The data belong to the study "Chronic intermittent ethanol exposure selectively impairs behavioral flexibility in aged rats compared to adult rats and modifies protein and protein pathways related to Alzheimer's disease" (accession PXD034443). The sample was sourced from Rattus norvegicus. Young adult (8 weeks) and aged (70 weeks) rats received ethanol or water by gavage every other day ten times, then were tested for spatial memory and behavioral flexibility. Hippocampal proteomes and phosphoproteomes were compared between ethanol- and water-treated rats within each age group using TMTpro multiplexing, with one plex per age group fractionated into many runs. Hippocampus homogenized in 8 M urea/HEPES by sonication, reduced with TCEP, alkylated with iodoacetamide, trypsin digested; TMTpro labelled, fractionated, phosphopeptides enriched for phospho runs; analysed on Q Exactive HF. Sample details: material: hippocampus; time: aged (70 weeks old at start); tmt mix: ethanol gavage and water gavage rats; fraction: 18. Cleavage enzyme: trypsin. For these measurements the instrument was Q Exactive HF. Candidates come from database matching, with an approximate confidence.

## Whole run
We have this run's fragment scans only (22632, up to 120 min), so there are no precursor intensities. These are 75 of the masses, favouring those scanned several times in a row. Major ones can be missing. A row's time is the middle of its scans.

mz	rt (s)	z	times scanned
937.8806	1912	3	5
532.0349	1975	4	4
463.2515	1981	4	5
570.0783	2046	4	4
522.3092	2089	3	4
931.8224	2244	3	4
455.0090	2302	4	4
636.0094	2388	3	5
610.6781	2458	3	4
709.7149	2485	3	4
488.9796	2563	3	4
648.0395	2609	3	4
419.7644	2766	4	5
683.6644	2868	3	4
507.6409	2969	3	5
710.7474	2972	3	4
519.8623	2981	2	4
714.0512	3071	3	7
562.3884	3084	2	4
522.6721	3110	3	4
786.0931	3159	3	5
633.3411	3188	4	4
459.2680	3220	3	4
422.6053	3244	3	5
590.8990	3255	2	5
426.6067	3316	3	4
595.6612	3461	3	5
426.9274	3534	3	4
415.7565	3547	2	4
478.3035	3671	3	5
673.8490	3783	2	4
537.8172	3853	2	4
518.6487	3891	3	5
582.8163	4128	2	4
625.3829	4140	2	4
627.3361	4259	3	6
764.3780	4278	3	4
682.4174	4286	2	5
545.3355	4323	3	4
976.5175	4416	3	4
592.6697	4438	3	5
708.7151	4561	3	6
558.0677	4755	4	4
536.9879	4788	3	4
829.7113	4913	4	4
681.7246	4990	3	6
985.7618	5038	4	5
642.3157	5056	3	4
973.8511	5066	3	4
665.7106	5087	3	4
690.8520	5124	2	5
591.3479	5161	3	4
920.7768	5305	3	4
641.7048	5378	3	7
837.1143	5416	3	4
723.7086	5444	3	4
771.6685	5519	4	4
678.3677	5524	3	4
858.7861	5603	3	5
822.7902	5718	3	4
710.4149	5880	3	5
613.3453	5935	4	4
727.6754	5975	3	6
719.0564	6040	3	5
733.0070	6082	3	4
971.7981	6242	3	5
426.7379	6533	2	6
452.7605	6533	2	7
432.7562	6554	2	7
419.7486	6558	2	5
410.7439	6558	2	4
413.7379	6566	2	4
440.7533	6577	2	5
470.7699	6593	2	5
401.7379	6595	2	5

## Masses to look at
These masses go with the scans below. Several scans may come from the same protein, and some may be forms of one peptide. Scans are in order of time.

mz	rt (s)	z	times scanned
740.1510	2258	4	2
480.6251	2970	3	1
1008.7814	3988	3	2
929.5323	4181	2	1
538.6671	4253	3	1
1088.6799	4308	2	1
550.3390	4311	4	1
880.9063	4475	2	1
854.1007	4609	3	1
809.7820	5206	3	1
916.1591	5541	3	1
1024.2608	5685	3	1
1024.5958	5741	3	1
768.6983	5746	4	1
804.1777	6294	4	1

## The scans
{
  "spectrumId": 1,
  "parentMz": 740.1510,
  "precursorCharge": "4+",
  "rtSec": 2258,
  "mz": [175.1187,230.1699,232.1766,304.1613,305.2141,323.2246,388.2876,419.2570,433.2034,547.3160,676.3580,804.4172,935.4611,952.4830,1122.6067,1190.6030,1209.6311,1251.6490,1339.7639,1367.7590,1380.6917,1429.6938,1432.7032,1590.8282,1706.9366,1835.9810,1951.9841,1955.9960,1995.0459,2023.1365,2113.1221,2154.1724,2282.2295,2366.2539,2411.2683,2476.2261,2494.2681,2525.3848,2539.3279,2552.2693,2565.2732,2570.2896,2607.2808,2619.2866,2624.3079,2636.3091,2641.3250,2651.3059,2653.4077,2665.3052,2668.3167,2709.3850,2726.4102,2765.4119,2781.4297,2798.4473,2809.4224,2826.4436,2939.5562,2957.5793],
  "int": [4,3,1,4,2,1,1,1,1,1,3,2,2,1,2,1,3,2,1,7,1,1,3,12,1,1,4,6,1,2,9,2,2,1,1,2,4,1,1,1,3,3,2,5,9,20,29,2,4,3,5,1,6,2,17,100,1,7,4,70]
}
First choice: [+304.2071]-NQEQMK[+304.2071]PLEEK[+304.2071]QEEER
Confidence: 0.90
Assigned peaks: 175.1187 [y1], 304.1613 [y2], 433.2034 [y3], 1122.6067 [y6], 1251.6490 [y7], 1380.6917 [y8], 1590.8282 [y10], 2023.1365 [y11], 2154.1724 [y12], 2282.2295 [y13], 2411.2683 [y14], 2539.3279 [y15], 419.2570 [b1], 547.3160 [b2], 676.3580 [b3], 804.4172 [b4], 935.4611 [b5], 1367.7590 [b6], 1706.9366 [b9], 1835.9810 [b10], 2525.3848 [b13], 1339.7639 [a6], 2957.5793 [precursor], 305.2141 [whole tag]

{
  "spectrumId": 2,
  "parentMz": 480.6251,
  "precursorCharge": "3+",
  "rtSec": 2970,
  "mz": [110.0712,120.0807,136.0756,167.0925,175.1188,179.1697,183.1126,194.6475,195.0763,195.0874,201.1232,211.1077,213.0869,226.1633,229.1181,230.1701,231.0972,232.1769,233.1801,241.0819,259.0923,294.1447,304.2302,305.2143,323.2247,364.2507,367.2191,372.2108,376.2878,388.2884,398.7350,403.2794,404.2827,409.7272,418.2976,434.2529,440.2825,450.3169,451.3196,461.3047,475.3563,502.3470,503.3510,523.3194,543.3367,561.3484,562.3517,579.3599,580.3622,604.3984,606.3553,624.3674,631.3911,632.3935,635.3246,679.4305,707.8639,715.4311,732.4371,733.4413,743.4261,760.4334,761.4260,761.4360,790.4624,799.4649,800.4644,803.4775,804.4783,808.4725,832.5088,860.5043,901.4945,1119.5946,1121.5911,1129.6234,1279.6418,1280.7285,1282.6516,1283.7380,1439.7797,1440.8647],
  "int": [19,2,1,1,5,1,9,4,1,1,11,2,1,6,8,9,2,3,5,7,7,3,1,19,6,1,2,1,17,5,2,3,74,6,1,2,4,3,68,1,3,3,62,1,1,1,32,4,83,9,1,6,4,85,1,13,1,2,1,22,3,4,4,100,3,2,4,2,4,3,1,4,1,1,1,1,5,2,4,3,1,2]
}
First choice: [+304.2071]-VVEEVEK[+304.2071]
Confidence: 0.99
Assigned peaks: 451.3196 [y1], 226.1633 [y1++], 580.3622 [y2], 679.4305 [y3], 808.4725 [y4], 404.2827 [b1], 503.3510 [b2], 632.3935 [b3], 761.4360 [b4], 860.5043 [b5], 562.3517 [y2-H2O], 790.4624 [y4-H2O], 743.4261 [b4-H2O], 376.2878 [a1], 475.3563 [a2], 604.3984 [a3], 733.4413 [a4], 832.5088 [a5], 201.1232 [internal VE-CO], 211.1077 [internal VE-H2O], 229.1181 [internal VE], 231.0972 [internal EE-CO], 241.0819 [internal EE-H2O], 259.0923 [internal EE], 305.2143 [whole tag]

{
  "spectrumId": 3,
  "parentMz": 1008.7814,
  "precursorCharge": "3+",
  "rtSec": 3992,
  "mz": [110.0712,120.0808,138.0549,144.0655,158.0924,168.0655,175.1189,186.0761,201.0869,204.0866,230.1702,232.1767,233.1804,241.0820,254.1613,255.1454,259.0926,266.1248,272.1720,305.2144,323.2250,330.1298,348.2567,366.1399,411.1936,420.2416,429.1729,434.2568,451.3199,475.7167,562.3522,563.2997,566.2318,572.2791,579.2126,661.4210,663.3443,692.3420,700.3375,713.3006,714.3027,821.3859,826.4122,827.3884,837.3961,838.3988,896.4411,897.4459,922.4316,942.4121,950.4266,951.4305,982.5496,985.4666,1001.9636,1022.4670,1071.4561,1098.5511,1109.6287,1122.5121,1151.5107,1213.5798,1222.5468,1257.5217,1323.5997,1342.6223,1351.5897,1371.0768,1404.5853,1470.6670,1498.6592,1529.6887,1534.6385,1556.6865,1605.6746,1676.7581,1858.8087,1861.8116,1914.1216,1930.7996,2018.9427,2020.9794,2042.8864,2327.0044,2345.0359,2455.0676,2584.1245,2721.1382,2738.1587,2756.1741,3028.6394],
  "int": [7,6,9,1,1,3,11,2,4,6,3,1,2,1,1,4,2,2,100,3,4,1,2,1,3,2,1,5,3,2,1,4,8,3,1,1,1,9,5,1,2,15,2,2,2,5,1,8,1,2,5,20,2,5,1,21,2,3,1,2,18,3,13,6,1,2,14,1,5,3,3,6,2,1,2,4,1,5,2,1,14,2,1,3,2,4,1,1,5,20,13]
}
First choice: [+304.2071]-EEEEEAEAEFGEEDLFHQQGDPR
Confidence: 0.99
Assigned peaks: 175.1189 [y1], 272.1720 [y2], 572.2791 [y5], 700.3375 [y6], 837.3961 [y7], 1470.6670 [y12], 434.2568 [b1], 563.2997 [b2], 692.3420 [b3], 821.3859 [b4], 950.4266 [b5], 158.0924 [y1-NH3], 254.1613 [y2-H2O], 255.1454 [y2-NH3], 1323.5997 [y11-H2O], 922.4316 [a5], 330.1298 [internal EEA], 429.1729 [internal QQGD], 110.0712 [H immonium], 120.0808 [F immonium], 305.2144 [whole tag]

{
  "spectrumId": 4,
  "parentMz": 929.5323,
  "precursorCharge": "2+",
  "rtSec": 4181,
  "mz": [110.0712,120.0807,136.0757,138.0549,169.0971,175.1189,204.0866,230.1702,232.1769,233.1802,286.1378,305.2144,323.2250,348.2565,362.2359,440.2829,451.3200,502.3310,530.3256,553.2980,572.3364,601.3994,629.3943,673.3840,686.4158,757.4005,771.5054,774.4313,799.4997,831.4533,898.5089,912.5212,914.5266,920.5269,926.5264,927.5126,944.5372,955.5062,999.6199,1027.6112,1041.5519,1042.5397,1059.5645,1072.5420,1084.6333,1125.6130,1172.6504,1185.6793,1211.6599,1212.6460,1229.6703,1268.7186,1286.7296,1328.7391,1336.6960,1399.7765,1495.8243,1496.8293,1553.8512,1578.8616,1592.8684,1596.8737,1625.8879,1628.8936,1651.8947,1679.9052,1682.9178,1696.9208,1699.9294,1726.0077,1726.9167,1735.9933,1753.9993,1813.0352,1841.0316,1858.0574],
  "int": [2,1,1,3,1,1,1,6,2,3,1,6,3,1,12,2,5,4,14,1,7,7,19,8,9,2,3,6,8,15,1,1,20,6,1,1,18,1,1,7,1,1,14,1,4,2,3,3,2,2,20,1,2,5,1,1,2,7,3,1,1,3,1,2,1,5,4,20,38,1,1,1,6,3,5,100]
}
First choice: unassigned

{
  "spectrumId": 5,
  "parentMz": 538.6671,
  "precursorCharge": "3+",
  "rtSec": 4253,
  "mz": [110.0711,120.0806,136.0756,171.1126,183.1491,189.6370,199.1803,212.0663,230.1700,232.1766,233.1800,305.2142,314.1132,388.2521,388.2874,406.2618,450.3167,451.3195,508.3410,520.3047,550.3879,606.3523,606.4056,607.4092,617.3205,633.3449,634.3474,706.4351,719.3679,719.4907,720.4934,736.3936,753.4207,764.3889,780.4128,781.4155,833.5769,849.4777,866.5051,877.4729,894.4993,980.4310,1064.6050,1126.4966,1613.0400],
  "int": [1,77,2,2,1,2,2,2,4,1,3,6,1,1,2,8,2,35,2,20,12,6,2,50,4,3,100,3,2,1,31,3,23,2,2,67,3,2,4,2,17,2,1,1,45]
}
First choice: [+304.2071]-TNNFIIGVK[+304.2071]
Confidence: 0.99
Assigned peaks: 451.3195 [y1], 550.3879 [y2], 607.4092 [y3], 720.4934 [y4], 833.5769 [y5], 406.2618 [b1], 520.3047 [b2], 634.3474 [b3], 781.4155 [b4], 894.4993 [b5], 1064.6050 [b7], 617.3205 [b3-NH3], 764.3889 [b4-NH3], 877.4729 [b5-NH3], 606.3523 [a3], 753.4207 [a4], 866.5051 [a5], 171.1126 [internal IG], 120.0806 [F immonium], 305.2142 [whole tag]

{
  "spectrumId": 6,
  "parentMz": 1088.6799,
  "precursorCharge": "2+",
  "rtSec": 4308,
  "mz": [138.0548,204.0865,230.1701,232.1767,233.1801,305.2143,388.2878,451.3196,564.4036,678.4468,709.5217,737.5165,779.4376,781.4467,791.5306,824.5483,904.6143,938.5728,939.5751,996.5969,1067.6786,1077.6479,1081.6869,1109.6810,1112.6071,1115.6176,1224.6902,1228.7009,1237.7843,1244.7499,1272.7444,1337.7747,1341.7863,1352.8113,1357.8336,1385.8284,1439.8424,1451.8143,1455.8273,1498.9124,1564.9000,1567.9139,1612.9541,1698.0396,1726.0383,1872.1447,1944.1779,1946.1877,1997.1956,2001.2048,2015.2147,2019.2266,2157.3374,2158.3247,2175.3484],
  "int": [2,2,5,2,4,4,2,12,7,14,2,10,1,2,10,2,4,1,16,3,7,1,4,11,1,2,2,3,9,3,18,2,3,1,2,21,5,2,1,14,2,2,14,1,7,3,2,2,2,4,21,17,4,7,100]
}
First choice: [+304.2071]-K[+304.2071]SDGIYIINLK[+304.2071]
Confidence: 0.99
Assigned peaks: 451.3196 [y1], 564.4036 [y2], 678.4468 [y3], 791.5306 [y4], 904.6143 [y5], 1067.6786 [y6], 1237.7843 [y8], 1352.8113 [y9], 1439.8424 [y10], 737.5165 [b1], 824.5483 [b2], 939.5751 [b3], 996.5969 [b4], 1109.6810 [b5], 1272.7444 [b6], 1385.8284 [b7], 1498.9124 [b8], 1612.9541 [b9], 1726.0383 [b10], 709.5217 [a1], 1081.6869 [a5], 1244.7499 [a6], 1357.8336 [a7], 1698.0396 [a10], 305.2143 [whole tag]

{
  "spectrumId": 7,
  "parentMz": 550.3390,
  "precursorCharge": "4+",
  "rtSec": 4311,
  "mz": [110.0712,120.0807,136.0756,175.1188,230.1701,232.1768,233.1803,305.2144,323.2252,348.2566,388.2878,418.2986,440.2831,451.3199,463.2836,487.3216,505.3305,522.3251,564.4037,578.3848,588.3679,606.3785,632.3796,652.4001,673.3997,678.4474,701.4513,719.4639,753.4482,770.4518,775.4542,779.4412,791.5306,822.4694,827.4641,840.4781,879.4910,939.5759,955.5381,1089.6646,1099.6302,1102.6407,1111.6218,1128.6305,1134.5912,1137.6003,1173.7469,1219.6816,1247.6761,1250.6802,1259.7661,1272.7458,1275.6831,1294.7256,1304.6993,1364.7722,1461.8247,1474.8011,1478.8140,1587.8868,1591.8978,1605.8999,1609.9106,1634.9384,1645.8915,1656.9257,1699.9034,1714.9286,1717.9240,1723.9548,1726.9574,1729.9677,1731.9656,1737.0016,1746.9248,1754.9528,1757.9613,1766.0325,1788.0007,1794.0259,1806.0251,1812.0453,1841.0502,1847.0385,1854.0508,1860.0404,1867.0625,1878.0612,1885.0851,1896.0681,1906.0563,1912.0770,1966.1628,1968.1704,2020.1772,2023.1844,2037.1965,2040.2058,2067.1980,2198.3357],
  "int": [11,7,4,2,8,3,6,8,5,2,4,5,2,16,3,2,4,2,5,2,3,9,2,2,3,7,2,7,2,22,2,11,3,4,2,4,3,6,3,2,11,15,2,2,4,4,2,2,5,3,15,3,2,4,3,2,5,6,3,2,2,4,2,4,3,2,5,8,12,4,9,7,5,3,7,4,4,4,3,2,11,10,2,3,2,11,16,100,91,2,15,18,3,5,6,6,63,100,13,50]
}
First choice: no peptide assigned

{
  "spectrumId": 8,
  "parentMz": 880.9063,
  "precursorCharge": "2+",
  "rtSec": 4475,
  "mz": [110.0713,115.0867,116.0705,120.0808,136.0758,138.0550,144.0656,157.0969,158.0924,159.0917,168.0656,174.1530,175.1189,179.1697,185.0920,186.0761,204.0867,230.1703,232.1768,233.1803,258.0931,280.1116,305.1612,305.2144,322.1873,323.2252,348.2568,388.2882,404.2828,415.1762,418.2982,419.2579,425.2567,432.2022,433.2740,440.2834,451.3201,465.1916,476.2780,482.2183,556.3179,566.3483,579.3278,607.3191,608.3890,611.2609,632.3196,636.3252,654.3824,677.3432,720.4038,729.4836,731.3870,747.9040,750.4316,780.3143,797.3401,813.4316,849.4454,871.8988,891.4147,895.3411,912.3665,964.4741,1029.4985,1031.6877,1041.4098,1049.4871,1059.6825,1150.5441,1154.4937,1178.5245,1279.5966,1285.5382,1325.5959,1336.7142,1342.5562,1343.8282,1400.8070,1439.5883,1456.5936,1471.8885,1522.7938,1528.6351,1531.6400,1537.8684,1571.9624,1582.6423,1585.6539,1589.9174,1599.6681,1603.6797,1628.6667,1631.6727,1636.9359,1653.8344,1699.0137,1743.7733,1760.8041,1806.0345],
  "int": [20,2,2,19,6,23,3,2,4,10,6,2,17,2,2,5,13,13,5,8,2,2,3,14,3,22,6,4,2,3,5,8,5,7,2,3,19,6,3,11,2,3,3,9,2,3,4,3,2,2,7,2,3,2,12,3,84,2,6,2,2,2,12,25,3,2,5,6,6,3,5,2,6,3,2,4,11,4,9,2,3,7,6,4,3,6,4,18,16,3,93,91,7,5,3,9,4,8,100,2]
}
First choice: [+304.2071]-NGMIEDWEC[+57.0215]FR
Confidence: 0.99
Assigned peaks: 175.1189 [y1], 322.1873 [y2], 482.2183 [y3], 611.2609 [y4], 797.3401 [y5], 912.3665 [y6], 1041.4098 [y7], 1154.4937 [y8], 1285.5382 [y9], 1342.5562 [y10], 419.2579 [b1], 476.2780 [b2], 607.3191 [b3], 720.4038 [b4], 849.4454 [b5], 964.4741 [b6], 1150.5441 [b7], 1279.5966 [b8], 158.0924 [y1-NH3], 305.1612 [y2-NH3], 465.1916 [y3-NH3], 780.3143 [y5-NH3], 895.3411 [y6-NH3], 579.3278 [a3], 871.8988 [precursor-H2O++], 1760.8041 [precursor], 120.0808 [F immonium], 159.0917 [W immonium], 305.2144 [whole tag]

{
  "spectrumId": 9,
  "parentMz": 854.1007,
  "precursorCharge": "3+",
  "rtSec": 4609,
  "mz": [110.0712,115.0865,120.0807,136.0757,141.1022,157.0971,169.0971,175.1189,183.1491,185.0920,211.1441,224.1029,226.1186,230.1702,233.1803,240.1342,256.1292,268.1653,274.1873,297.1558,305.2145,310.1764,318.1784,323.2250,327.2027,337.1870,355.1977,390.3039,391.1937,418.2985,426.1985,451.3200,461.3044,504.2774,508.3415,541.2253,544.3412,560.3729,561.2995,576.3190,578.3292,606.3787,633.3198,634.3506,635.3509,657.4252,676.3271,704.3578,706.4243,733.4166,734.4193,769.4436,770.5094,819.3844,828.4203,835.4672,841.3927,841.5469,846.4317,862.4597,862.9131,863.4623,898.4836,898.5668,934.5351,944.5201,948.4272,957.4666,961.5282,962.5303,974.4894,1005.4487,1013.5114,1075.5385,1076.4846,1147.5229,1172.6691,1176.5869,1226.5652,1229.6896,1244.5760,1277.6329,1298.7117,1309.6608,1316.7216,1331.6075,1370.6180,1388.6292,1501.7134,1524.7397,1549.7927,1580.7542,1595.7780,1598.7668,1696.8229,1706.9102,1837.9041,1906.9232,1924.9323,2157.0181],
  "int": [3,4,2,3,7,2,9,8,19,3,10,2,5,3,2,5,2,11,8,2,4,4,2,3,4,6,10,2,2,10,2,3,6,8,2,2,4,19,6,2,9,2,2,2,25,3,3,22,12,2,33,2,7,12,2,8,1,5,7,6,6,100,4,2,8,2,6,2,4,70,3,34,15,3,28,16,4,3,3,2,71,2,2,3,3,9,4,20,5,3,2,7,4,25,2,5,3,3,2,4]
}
First choice: [+304.2071]-LC[+57.0215]GVEVPLGSPAAGEDAETEVR
Confidence: 0.99
Assigned peaks: 175.1189 [y1], 274.1873 [y2], 504.2774 [y4], 633.3198 [y5], 704.3578 [y6], 819.3844 [y7], 948.4272 [y8], 1005.4487 [y9], 1076.4846 [y10], 1147.5229 [y11], 1244.5760 [y12], 1331.6075 [y13], 1388.6292 [y14], 1501.7134 [y15], 1598.7668 [y16], 418.2985 [b1], 578.3292 [b2], 635.3509 [b3], 734.4193 [b4], 863.4623 [b5], 962.5303 [b6], 1172.6691 [b8], 1229.6896 [b9], 1316.7216 [b10], 1226.5652 [y12-H2O], 1370.6180 [y14-H2O], 1580.7542 [y16-H2O], 944.5201 [b6-H2O], 1298.7117 [b10-H2O], 390.3039 [a1], 706.4243 [a4], 835.4672 [a5], 934.5351 [a6], 141.1022 [internal PA-CO], 157.0971 [internal GV], 169.0971 [internal PA], 183.1491 [internal PL-CO], 185.0920 [internal SP], 211.1441 [internal PL], 240.1342 [internal PAA], 256.1292 [internal SPA], 268.1653 [internal PLG], 297.1558 [internal PAAG], 355.1977 [internal PLGS], 426.1985 [internal PAAGE], 541.2253 [internal PAAGED], 305.2145 [whole tag]

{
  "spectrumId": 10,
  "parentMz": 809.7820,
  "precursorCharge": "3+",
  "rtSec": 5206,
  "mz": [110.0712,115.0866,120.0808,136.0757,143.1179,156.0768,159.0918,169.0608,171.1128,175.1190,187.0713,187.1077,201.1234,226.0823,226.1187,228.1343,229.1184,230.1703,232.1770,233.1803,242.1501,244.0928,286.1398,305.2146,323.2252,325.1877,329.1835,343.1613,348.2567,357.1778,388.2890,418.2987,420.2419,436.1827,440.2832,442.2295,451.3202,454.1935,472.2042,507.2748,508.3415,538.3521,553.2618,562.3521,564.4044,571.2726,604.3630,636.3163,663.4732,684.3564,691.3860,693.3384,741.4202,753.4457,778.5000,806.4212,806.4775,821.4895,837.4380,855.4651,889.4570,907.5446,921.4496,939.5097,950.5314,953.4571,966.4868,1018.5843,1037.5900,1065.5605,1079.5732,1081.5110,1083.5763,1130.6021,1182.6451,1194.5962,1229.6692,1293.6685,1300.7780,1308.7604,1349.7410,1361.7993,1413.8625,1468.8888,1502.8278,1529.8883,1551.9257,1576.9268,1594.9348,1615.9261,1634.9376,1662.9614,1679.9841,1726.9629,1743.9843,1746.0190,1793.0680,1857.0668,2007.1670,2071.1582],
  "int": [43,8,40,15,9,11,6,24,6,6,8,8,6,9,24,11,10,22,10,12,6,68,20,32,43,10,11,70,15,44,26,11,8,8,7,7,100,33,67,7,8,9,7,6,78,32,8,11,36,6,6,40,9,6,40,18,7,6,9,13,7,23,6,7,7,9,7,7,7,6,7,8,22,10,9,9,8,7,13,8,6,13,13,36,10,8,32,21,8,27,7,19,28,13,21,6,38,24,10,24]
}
First choice: [+42.0106]-SGGLDVLQM[+15.9949]K[+304.2071]EEDVLK[+304.2071]
Confidence: 0.99
Assigned peaks: 451.3202 [y1], 564.4044 [y2], 663.4732 [y3], 778.5000 [y4], 907.5446 [y5], 1468.8888 [y7], 1615.9261 [y8], 1743.9843 [y9], 1857.0668 [y10], 2071.1582 [y12], 187.0713 [b2], 244.0928 [b3], 357.1778 [b4], 472.2042 [b5], 571.2726 [b6], 684.3564 [b7], 1018.5843 [y6-H2O], 1551.9257 [y8-CH4SO], 1679.9841 [y9-CH4SO], 1726.9629 [y9-NH3], 1793.0680 [y10-CH4SO], 2007.1670 [y12-CH4SO], 169.0608 [b2-H2O], 226.0823 [b3-H2O], 454.1935 [b5-H2O], 553.2618 [b6-H2O], 329.1835 [a4], 143.1179 [internal GL-CO], 171.1128 [internal GL], 201.1234 [internal LD-CO], 228.1343 [internal GGL], 229.1184 [internal LD], 242.1501 [internal LQ], 286.1398 [internal GLD], 343.1613 [internal GGLD], 562.3521 [internal K[+304.2071]E], 806.4212 [internal K[+304.2071]EED], 821.4895 [internal LQM[+15.9949]K[+304.2071]], 305.2146 [whole tag]

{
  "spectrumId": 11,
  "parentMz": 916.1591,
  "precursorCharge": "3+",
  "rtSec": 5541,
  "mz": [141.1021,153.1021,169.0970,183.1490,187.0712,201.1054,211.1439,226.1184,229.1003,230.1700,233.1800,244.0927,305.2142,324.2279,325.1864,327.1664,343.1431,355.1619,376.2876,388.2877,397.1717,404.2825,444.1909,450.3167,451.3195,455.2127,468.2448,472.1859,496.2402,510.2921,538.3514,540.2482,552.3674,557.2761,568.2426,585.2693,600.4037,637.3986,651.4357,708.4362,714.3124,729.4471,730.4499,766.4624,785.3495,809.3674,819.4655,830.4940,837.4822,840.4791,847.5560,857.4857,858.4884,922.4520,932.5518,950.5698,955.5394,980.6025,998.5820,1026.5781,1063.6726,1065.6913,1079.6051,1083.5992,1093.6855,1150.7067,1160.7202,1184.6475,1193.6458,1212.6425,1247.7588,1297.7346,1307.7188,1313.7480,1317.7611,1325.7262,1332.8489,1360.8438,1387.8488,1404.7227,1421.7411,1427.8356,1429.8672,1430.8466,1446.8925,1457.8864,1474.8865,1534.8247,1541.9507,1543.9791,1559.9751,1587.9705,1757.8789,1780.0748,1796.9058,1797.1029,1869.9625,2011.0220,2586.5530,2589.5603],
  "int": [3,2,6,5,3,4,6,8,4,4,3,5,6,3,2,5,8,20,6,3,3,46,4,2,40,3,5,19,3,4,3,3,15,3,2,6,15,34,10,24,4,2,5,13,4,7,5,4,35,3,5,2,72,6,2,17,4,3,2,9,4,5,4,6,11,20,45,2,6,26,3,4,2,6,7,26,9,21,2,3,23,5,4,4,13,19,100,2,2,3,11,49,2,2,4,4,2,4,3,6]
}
First choice: [+304.2071]-VPVEEPAGELPMNEIEAWK[+304.2071]
Confidence: 0.99
Assigned peaks: 451.3195 [y1], 637.3986 [y2], 708.4362 [y3], 837.4822 [y4], 950.5698 [y5], 1079.6051 [y6], 1193.6458 [y7], 1421.7411 [y9], 1534.8247 [y10], 404.2825 [b1], 600.4037 [b3], 729.4471 [b4], 858.4884 [b5], 955.5394 [b6], 1026.5781 [b7], 1083.5992 [b8], 1212.6425 [b9], 1325.7262 [b10], 1796.9058 [b14], 819.4655 [y4-H2O], 932.5518 [y5-H2O], 1404.7227 [y9-NH3], 840.4791 [b5-H2O], 1307.7188 [b10-H2O], 376.2876 [a1], 830.4940 [a5], 998.5820 [a7], 1184.6475 [a9], 1297.7346 [a10], 141.1021 [internal PA-CO], 169.0970 [internal PA], 183.1490 [internal LP-CO], 187.0712 [internal GE], 201.1054 [internal PM-CO], 211.1439 [internal LP], 226.1184 [internal PAG], 229.1003 [internal PM], 244.0927 [internal NE], 343.1431 [internal PMN], 355.1619 [internal EPAG], 455.2127 [internal PVEE], 468.2448 [internal PAGEL], 472.1859 [internal PMNE], 585.2693 [internal PMNEI], 714.3124 [internal PMNEIE], 305.2142 [whole tag]
Likely interfering peptide: [+304.2071]-K[+304.2071]EGGLGPLNIPLLADVTK[+304.2071]/3 at m/z 916.57, with 552.3674 [y2], 651.4357 [y3], 766.4624 [y4], 980.6025 [b4], 1063.6726 [y7], 1093.6855 [b5], 1150.7067 [b6], 1160.7202 [y8], 1247.7588 [b7], 1360.8438 [b8], 1387.8488 [y10], 1474.8865 [b9], 1587.9705 [b10]

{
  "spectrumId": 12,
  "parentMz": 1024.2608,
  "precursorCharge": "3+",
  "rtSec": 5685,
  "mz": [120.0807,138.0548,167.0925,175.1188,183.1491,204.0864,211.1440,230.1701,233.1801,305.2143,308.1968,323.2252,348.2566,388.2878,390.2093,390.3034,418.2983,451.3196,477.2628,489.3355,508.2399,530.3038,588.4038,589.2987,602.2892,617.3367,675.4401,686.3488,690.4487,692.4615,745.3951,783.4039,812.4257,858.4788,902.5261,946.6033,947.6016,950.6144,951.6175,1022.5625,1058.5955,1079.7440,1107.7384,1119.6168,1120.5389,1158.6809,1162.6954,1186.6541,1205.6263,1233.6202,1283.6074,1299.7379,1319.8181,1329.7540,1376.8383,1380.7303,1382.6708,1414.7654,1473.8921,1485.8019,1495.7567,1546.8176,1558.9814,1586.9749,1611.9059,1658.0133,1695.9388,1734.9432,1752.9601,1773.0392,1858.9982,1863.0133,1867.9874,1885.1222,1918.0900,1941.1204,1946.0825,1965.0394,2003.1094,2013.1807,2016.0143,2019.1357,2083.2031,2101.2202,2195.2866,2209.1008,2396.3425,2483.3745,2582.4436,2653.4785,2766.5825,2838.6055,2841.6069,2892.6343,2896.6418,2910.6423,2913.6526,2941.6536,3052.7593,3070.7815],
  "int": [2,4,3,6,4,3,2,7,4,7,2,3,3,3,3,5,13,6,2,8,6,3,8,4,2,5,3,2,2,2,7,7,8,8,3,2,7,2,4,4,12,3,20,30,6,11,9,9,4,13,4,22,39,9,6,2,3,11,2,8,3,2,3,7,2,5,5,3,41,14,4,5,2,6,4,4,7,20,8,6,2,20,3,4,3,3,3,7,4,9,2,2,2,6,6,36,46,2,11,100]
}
First choice: [+304.2071]-IAVSK[+304.2071]PNGPLADLQSLLQSGAQVR
Confidence: 0.90
Assigned peaks: 175.1188 [y1], 530.3038 [y5], 617.3367 [y6], 745.3951 [y7], 858.4788 [y8], 1058.5955 [y10], 1186.6541 [y11], 1299.7379 [y12], 1414.7654 [y13], 1485.8019 [y14], 1695.9388 [y16], 1752.9601 [y17], 2396.3425 [y20], 2483.3745 [y21], 2582.4436 [y22], 2653.4785 [y23], 418.2983 [b1], 489.3355 [b2], 588.4038 [b3], 675.4401 [b4], 1107.7384 [b5], 1734.9432 [y17-H2O], 2083.2031 [b15-NH3], 2195.2866 [b16-H2O], 390.3034 [a1], 1079.7440 [a5], 3070.7815 [precursor], 690.4487 [internal AVSK[+304.2071]], 305.2143 [whole tag]

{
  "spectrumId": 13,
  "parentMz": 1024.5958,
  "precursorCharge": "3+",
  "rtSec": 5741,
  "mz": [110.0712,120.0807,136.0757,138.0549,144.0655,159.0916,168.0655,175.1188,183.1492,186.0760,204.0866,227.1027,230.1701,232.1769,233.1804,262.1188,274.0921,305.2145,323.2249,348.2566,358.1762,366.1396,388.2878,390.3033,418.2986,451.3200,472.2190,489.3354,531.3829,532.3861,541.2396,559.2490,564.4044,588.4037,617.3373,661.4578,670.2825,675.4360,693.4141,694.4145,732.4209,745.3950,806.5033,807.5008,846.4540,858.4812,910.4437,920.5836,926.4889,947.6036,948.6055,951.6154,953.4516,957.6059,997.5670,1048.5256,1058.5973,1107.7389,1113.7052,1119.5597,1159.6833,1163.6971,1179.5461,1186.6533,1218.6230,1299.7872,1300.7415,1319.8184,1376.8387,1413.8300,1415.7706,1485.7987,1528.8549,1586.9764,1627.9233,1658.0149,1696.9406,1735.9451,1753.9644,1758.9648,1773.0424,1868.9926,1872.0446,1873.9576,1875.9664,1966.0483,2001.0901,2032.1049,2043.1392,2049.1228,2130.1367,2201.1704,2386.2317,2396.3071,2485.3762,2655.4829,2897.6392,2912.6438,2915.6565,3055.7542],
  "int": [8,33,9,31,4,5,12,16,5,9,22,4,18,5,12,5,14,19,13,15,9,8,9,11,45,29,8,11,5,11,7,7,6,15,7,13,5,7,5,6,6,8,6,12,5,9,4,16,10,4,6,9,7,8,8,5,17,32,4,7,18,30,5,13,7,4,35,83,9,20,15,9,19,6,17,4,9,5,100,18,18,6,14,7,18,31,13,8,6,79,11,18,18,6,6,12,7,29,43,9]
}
Relative to scan 12, the neutral mass is about 1.01 Da heavier. The peaks in common include that scan's b5, y1, y6, y7, y8, y10, y11 and y14.
First choice: [+304.2071]-IAVSK[+304.2071]PN[+0.9840]GPLADLQSLLQSGAQVR
Confidence: 0.98
Assigned peaks: 175.1188 [y1], 617.3373 [y6], 745.3950 [y7], 858.4812 [y8], 1058.5973 [y10], 1186.6533 [y11], 1485.7987 [y14], 418.2986 [b1], 489.3354 [b2], 588.4037 [b3], 675.4360 [b4], 1107.7389 [b5], 1319.8184 [b7], 1376.8387 [b8], 1586.9764 [b10], 1658.0149 [b11], 1773.0424 [b12], 2897.6392 [b23], 1735.9451 [y17-NH3], 390.3033 [a1], 732.4209 [internal SK[+304.2071]PN[+0.9840]], 305.2145 [whole tag]

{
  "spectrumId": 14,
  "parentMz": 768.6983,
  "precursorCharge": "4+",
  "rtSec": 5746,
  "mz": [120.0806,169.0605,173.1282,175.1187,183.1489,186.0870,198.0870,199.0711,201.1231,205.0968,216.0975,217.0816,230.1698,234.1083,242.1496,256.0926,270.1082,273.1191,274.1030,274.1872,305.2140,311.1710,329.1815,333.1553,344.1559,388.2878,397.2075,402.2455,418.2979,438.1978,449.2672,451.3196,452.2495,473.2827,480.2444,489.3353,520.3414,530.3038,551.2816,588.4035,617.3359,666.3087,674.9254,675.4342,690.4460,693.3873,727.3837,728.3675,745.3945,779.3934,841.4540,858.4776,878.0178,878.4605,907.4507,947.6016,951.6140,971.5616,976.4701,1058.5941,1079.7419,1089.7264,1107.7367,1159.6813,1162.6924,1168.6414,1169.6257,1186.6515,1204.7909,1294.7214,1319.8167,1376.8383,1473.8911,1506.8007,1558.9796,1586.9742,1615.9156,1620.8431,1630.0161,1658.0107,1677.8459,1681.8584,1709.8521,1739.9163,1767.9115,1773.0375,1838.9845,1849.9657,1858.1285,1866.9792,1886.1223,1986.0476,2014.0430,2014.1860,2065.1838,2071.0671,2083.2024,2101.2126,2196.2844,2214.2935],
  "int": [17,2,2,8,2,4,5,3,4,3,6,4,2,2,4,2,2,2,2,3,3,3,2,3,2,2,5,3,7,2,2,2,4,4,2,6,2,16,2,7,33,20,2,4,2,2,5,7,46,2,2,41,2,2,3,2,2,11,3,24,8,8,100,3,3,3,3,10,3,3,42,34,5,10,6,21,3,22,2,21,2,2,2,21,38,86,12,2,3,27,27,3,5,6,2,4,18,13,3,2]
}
Same neutral mass as scan 13, in a different charge state and at about the same time. The peaks in common include scan 13's b11, b12, y1, y6, y7, y8, y10 and y11.
First choice: [+304.2071]-IAVSK[+304.2071]PN[+0.9840]GPLADLQSLLQSGAQVR
Confidence: 0.98
Assigned peaks: 175.1187 [y1], 274.1872 [y2], 402.2455 [y3], 473.2827 [y4], 530.3038 [y5], 617.3359 [y6], 745.3945 [y7], 858.4776 [y8], 971.5616 [y9], 1058.5941 [y10], 1186.6515 [y11], 418.2979 [b1], 489.3353 [b2], 588.4035 [b3], 675.4342 [b4], 1107.7367 [b5], 1204.7909 [b6], 1319.8167 [b7], 1376.8383 [b8], 1473.8911 [b9], 1586.9742 [b10], 1658.0107 [b11], 1773.0375 [b12], 1886.1223 [b13], 2014.1860 [b14], 2101.2126 [b15], 2214.2935 [b16], 727.3837 [y7-H2O], 728.3675 [y7-NH3], 841.4540 [y8-NH3], 1168.6414 [y11-H2O], 1169.6257 [y11-NH3], 1849.9657 [y18-H2O], 1089.7264 [b5-H2O], 878.0178 [b12-H2O++], 2083.2024 [b15-H2O], 2196.2844 [b16-H2O], 1079.7419 [a5], 1558.9796 [a10], 1630.0161 [a11], 1858.1285 [a13], 173.1282 [internal SL-CO], 198.0870 [internal QS-H2O], 201.1231 [internal SL], 216.0975 [internal QS], 242.1496 [internal LQ], 270.1082 [internal PN[+0.9840]G], 273.1191 [internal QSG], 311.1710 [internal LQS-H2O], 329.1815 [internal LQS], 344.1559 [internal QSGA], 397.2075 [internal PLAD], 480.2444 [internal PN[+0.9840]GPL], 520.3414 [internal SK[+304.2071]], 551.2816 [internal PN[+0.9840]GPLA], 690.4460 [internal AVSK[+304.2071]], 305.2140 [whole tag]

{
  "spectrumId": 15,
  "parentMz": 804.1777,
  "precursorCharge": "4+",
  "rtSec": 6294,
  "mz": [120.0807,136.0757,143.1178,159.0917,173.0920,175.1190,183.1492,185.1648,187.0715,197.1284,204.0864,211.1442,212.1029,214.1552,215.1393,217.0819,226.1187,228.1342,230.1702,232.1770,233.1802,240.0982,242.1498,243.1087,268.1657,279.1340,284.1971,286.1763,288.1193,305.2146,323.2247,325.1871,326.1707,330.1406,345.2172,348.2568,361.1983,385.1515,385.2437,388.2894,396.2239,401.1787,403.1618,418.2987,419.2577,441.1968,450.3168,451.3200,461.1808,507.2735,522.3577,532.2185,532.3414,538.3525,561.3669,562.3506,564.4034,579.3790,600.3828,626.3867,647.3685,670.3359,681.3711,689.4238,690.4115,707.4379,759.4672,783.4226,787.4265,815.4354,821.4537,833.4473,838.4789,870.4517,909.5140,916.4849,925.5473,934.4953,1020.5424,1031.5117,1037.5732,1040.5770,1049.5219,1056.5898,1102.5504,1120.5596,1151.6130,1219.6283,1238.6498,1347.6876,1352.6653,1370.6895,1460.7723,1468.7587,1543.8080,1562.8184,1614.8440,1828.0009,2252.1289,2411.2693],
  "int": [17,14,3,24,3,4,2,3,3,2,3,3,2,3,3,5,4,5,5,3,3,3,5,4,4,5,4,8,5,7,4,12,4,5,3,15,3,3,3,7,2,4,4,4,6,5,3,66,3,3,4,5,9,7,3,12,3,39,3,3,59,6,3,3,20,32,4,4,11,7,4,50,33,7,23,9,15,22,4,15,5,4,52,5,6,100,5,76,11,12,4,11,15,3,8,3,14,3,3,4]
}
First choice: [+304.2071]-NLDWTDAVQLTALVMSNQAMQQK[+304.2071]
Confidence: 0.99
Assigned peaks: 451.3200 [y1], 579.3790 [y2], 707.4379 [y3], 838.4789 [y4], 909.5140 [y5], 1037.5732 [y6], 1151.6130 [y7], 1238.6498 [y8], 1468.7587 [y10], 419.2577 [b1], 532.3414 [b2], 647.3685 [b3], 833.4473 [b4], 934.4953 [b5], 1049.5219 [b6], 1120.5596 [b7], 1219.6283 [b8], 1347.6876 [b9], 1460.7723 [b10], 561.3669 [y2-H2O], 562.3506 [y2-NH3], 689.4238 [y3-H2O], 690.4115 [y3-NH3], 821.4537 [y4-NH3], 1020.5424 [y6-NH3], 1352.6653 [y9-NH3], 815.4354 [b4-H2O], 916.4849 [b5-H2O], 1031.5117 [b6-H2O], 1102.5504 [b7-H2O], 1543.8080 [b11-H2O], 1614.8440 [b12-H2O], 173.0920 [internal TA], 187.0715 [internal DA], 197.1284 [internal LT-H2O], 214.1552 [internal QL-CO], 215.1393 [internal LT], 217.0819 [internal TD], 228.1342 [internal VQ], 242.1498 [internal QL], 243.1087 [internal NQ], 268.1657 [internal LTA-H2O], 284.1971 [internal ALV], 286.1763 [internal LTA], 288.1193 [internal TDA], 330.1406 [internal SNQ], 385.1515 [internal DWT-H2O], 385.2437 [internal TALV], 401.1787 [internal SNQA], 403.1618 [internal DWT], 461.1808 [internal MSNQ], 159.0917 [W immonium], 305.2146 [whole tag]

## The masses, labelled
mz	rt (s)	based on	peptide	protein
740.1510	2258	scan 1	[+304.2071]-NQEQMK[+304.2071]PLEEK[+304.2071]QEEER	Psmc1
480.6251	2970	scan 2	[+304.2071]-VVEEVEK[+304.2071]	Aldh1l1
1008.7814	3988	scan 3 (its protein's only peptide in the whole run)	[+304.2071]-EEEEEAEAEFGEEDLFHQQGDPR	Lmnb2 (rests on one peptide)
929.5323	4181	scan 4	no label	-
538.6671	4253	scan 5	[+304.2071]-TNNFIIGVK[+304.2071]	Ggt7
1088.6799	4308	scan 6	[+304.2071]-K[+304.2071]SDGIYIINLK[+304.2071]	Rpsa
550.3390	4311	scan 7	no label	-
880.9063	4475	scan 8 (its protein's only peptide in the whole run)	[+304.2071]-NGMIEDWEC[+57.0215]FR	Actl6b (rests on one peptide)
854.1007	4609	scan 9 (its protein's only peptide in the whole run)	[+304.2071]-LC[+57.0215]GVEVPLGSPAAGEDAETEVR	Sgpp1 (rests on one peptide)
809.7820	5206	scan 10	[+42.0106]-SGGLDVLQM[+15.9949]K[+304.2071]EEDVLK[+304.2071]	Rpsa
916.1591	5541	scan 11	[+304.2071]-VPVEEPAGELPMNEIEAWK[+304.2071]	Pld3
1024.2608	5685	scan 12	[+304.2071]-IAVSK[+304.2071]PNGPLADLQSLLQSGAQVR	Pld3
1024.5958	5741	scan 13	[+304.2071]-IAVSK[+304.2071]PN[+0.9840]GPLADLQSLLQSGAQVR	Pld3
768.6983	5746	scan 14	[+304.2071]-IAVSK[+304.2071]PN[+0.9840]GPLADLQSLLQSGAQVR	Pld3
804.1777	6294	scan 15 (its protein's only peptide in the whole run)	[+304.2071]-NLDWTDAVQLTALVMSNQAMQQK[+304.2071]	C1h19orf12 (rests on one peptide)

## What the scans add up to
- Scans 6 and 10: 2 peptides of Small ribosomal subunit protein uS2 (Rpsa, P38983). These scans cover residues 2-17 and 42-52 of its 295 residues.
- Scans 11, 12, 13 and 14: 2 peptides of 5'-3' exonuclease PLD3 (Pld3, Q5FVH2). These scans cover residues 12-30 and 163-186 of its 488 residues.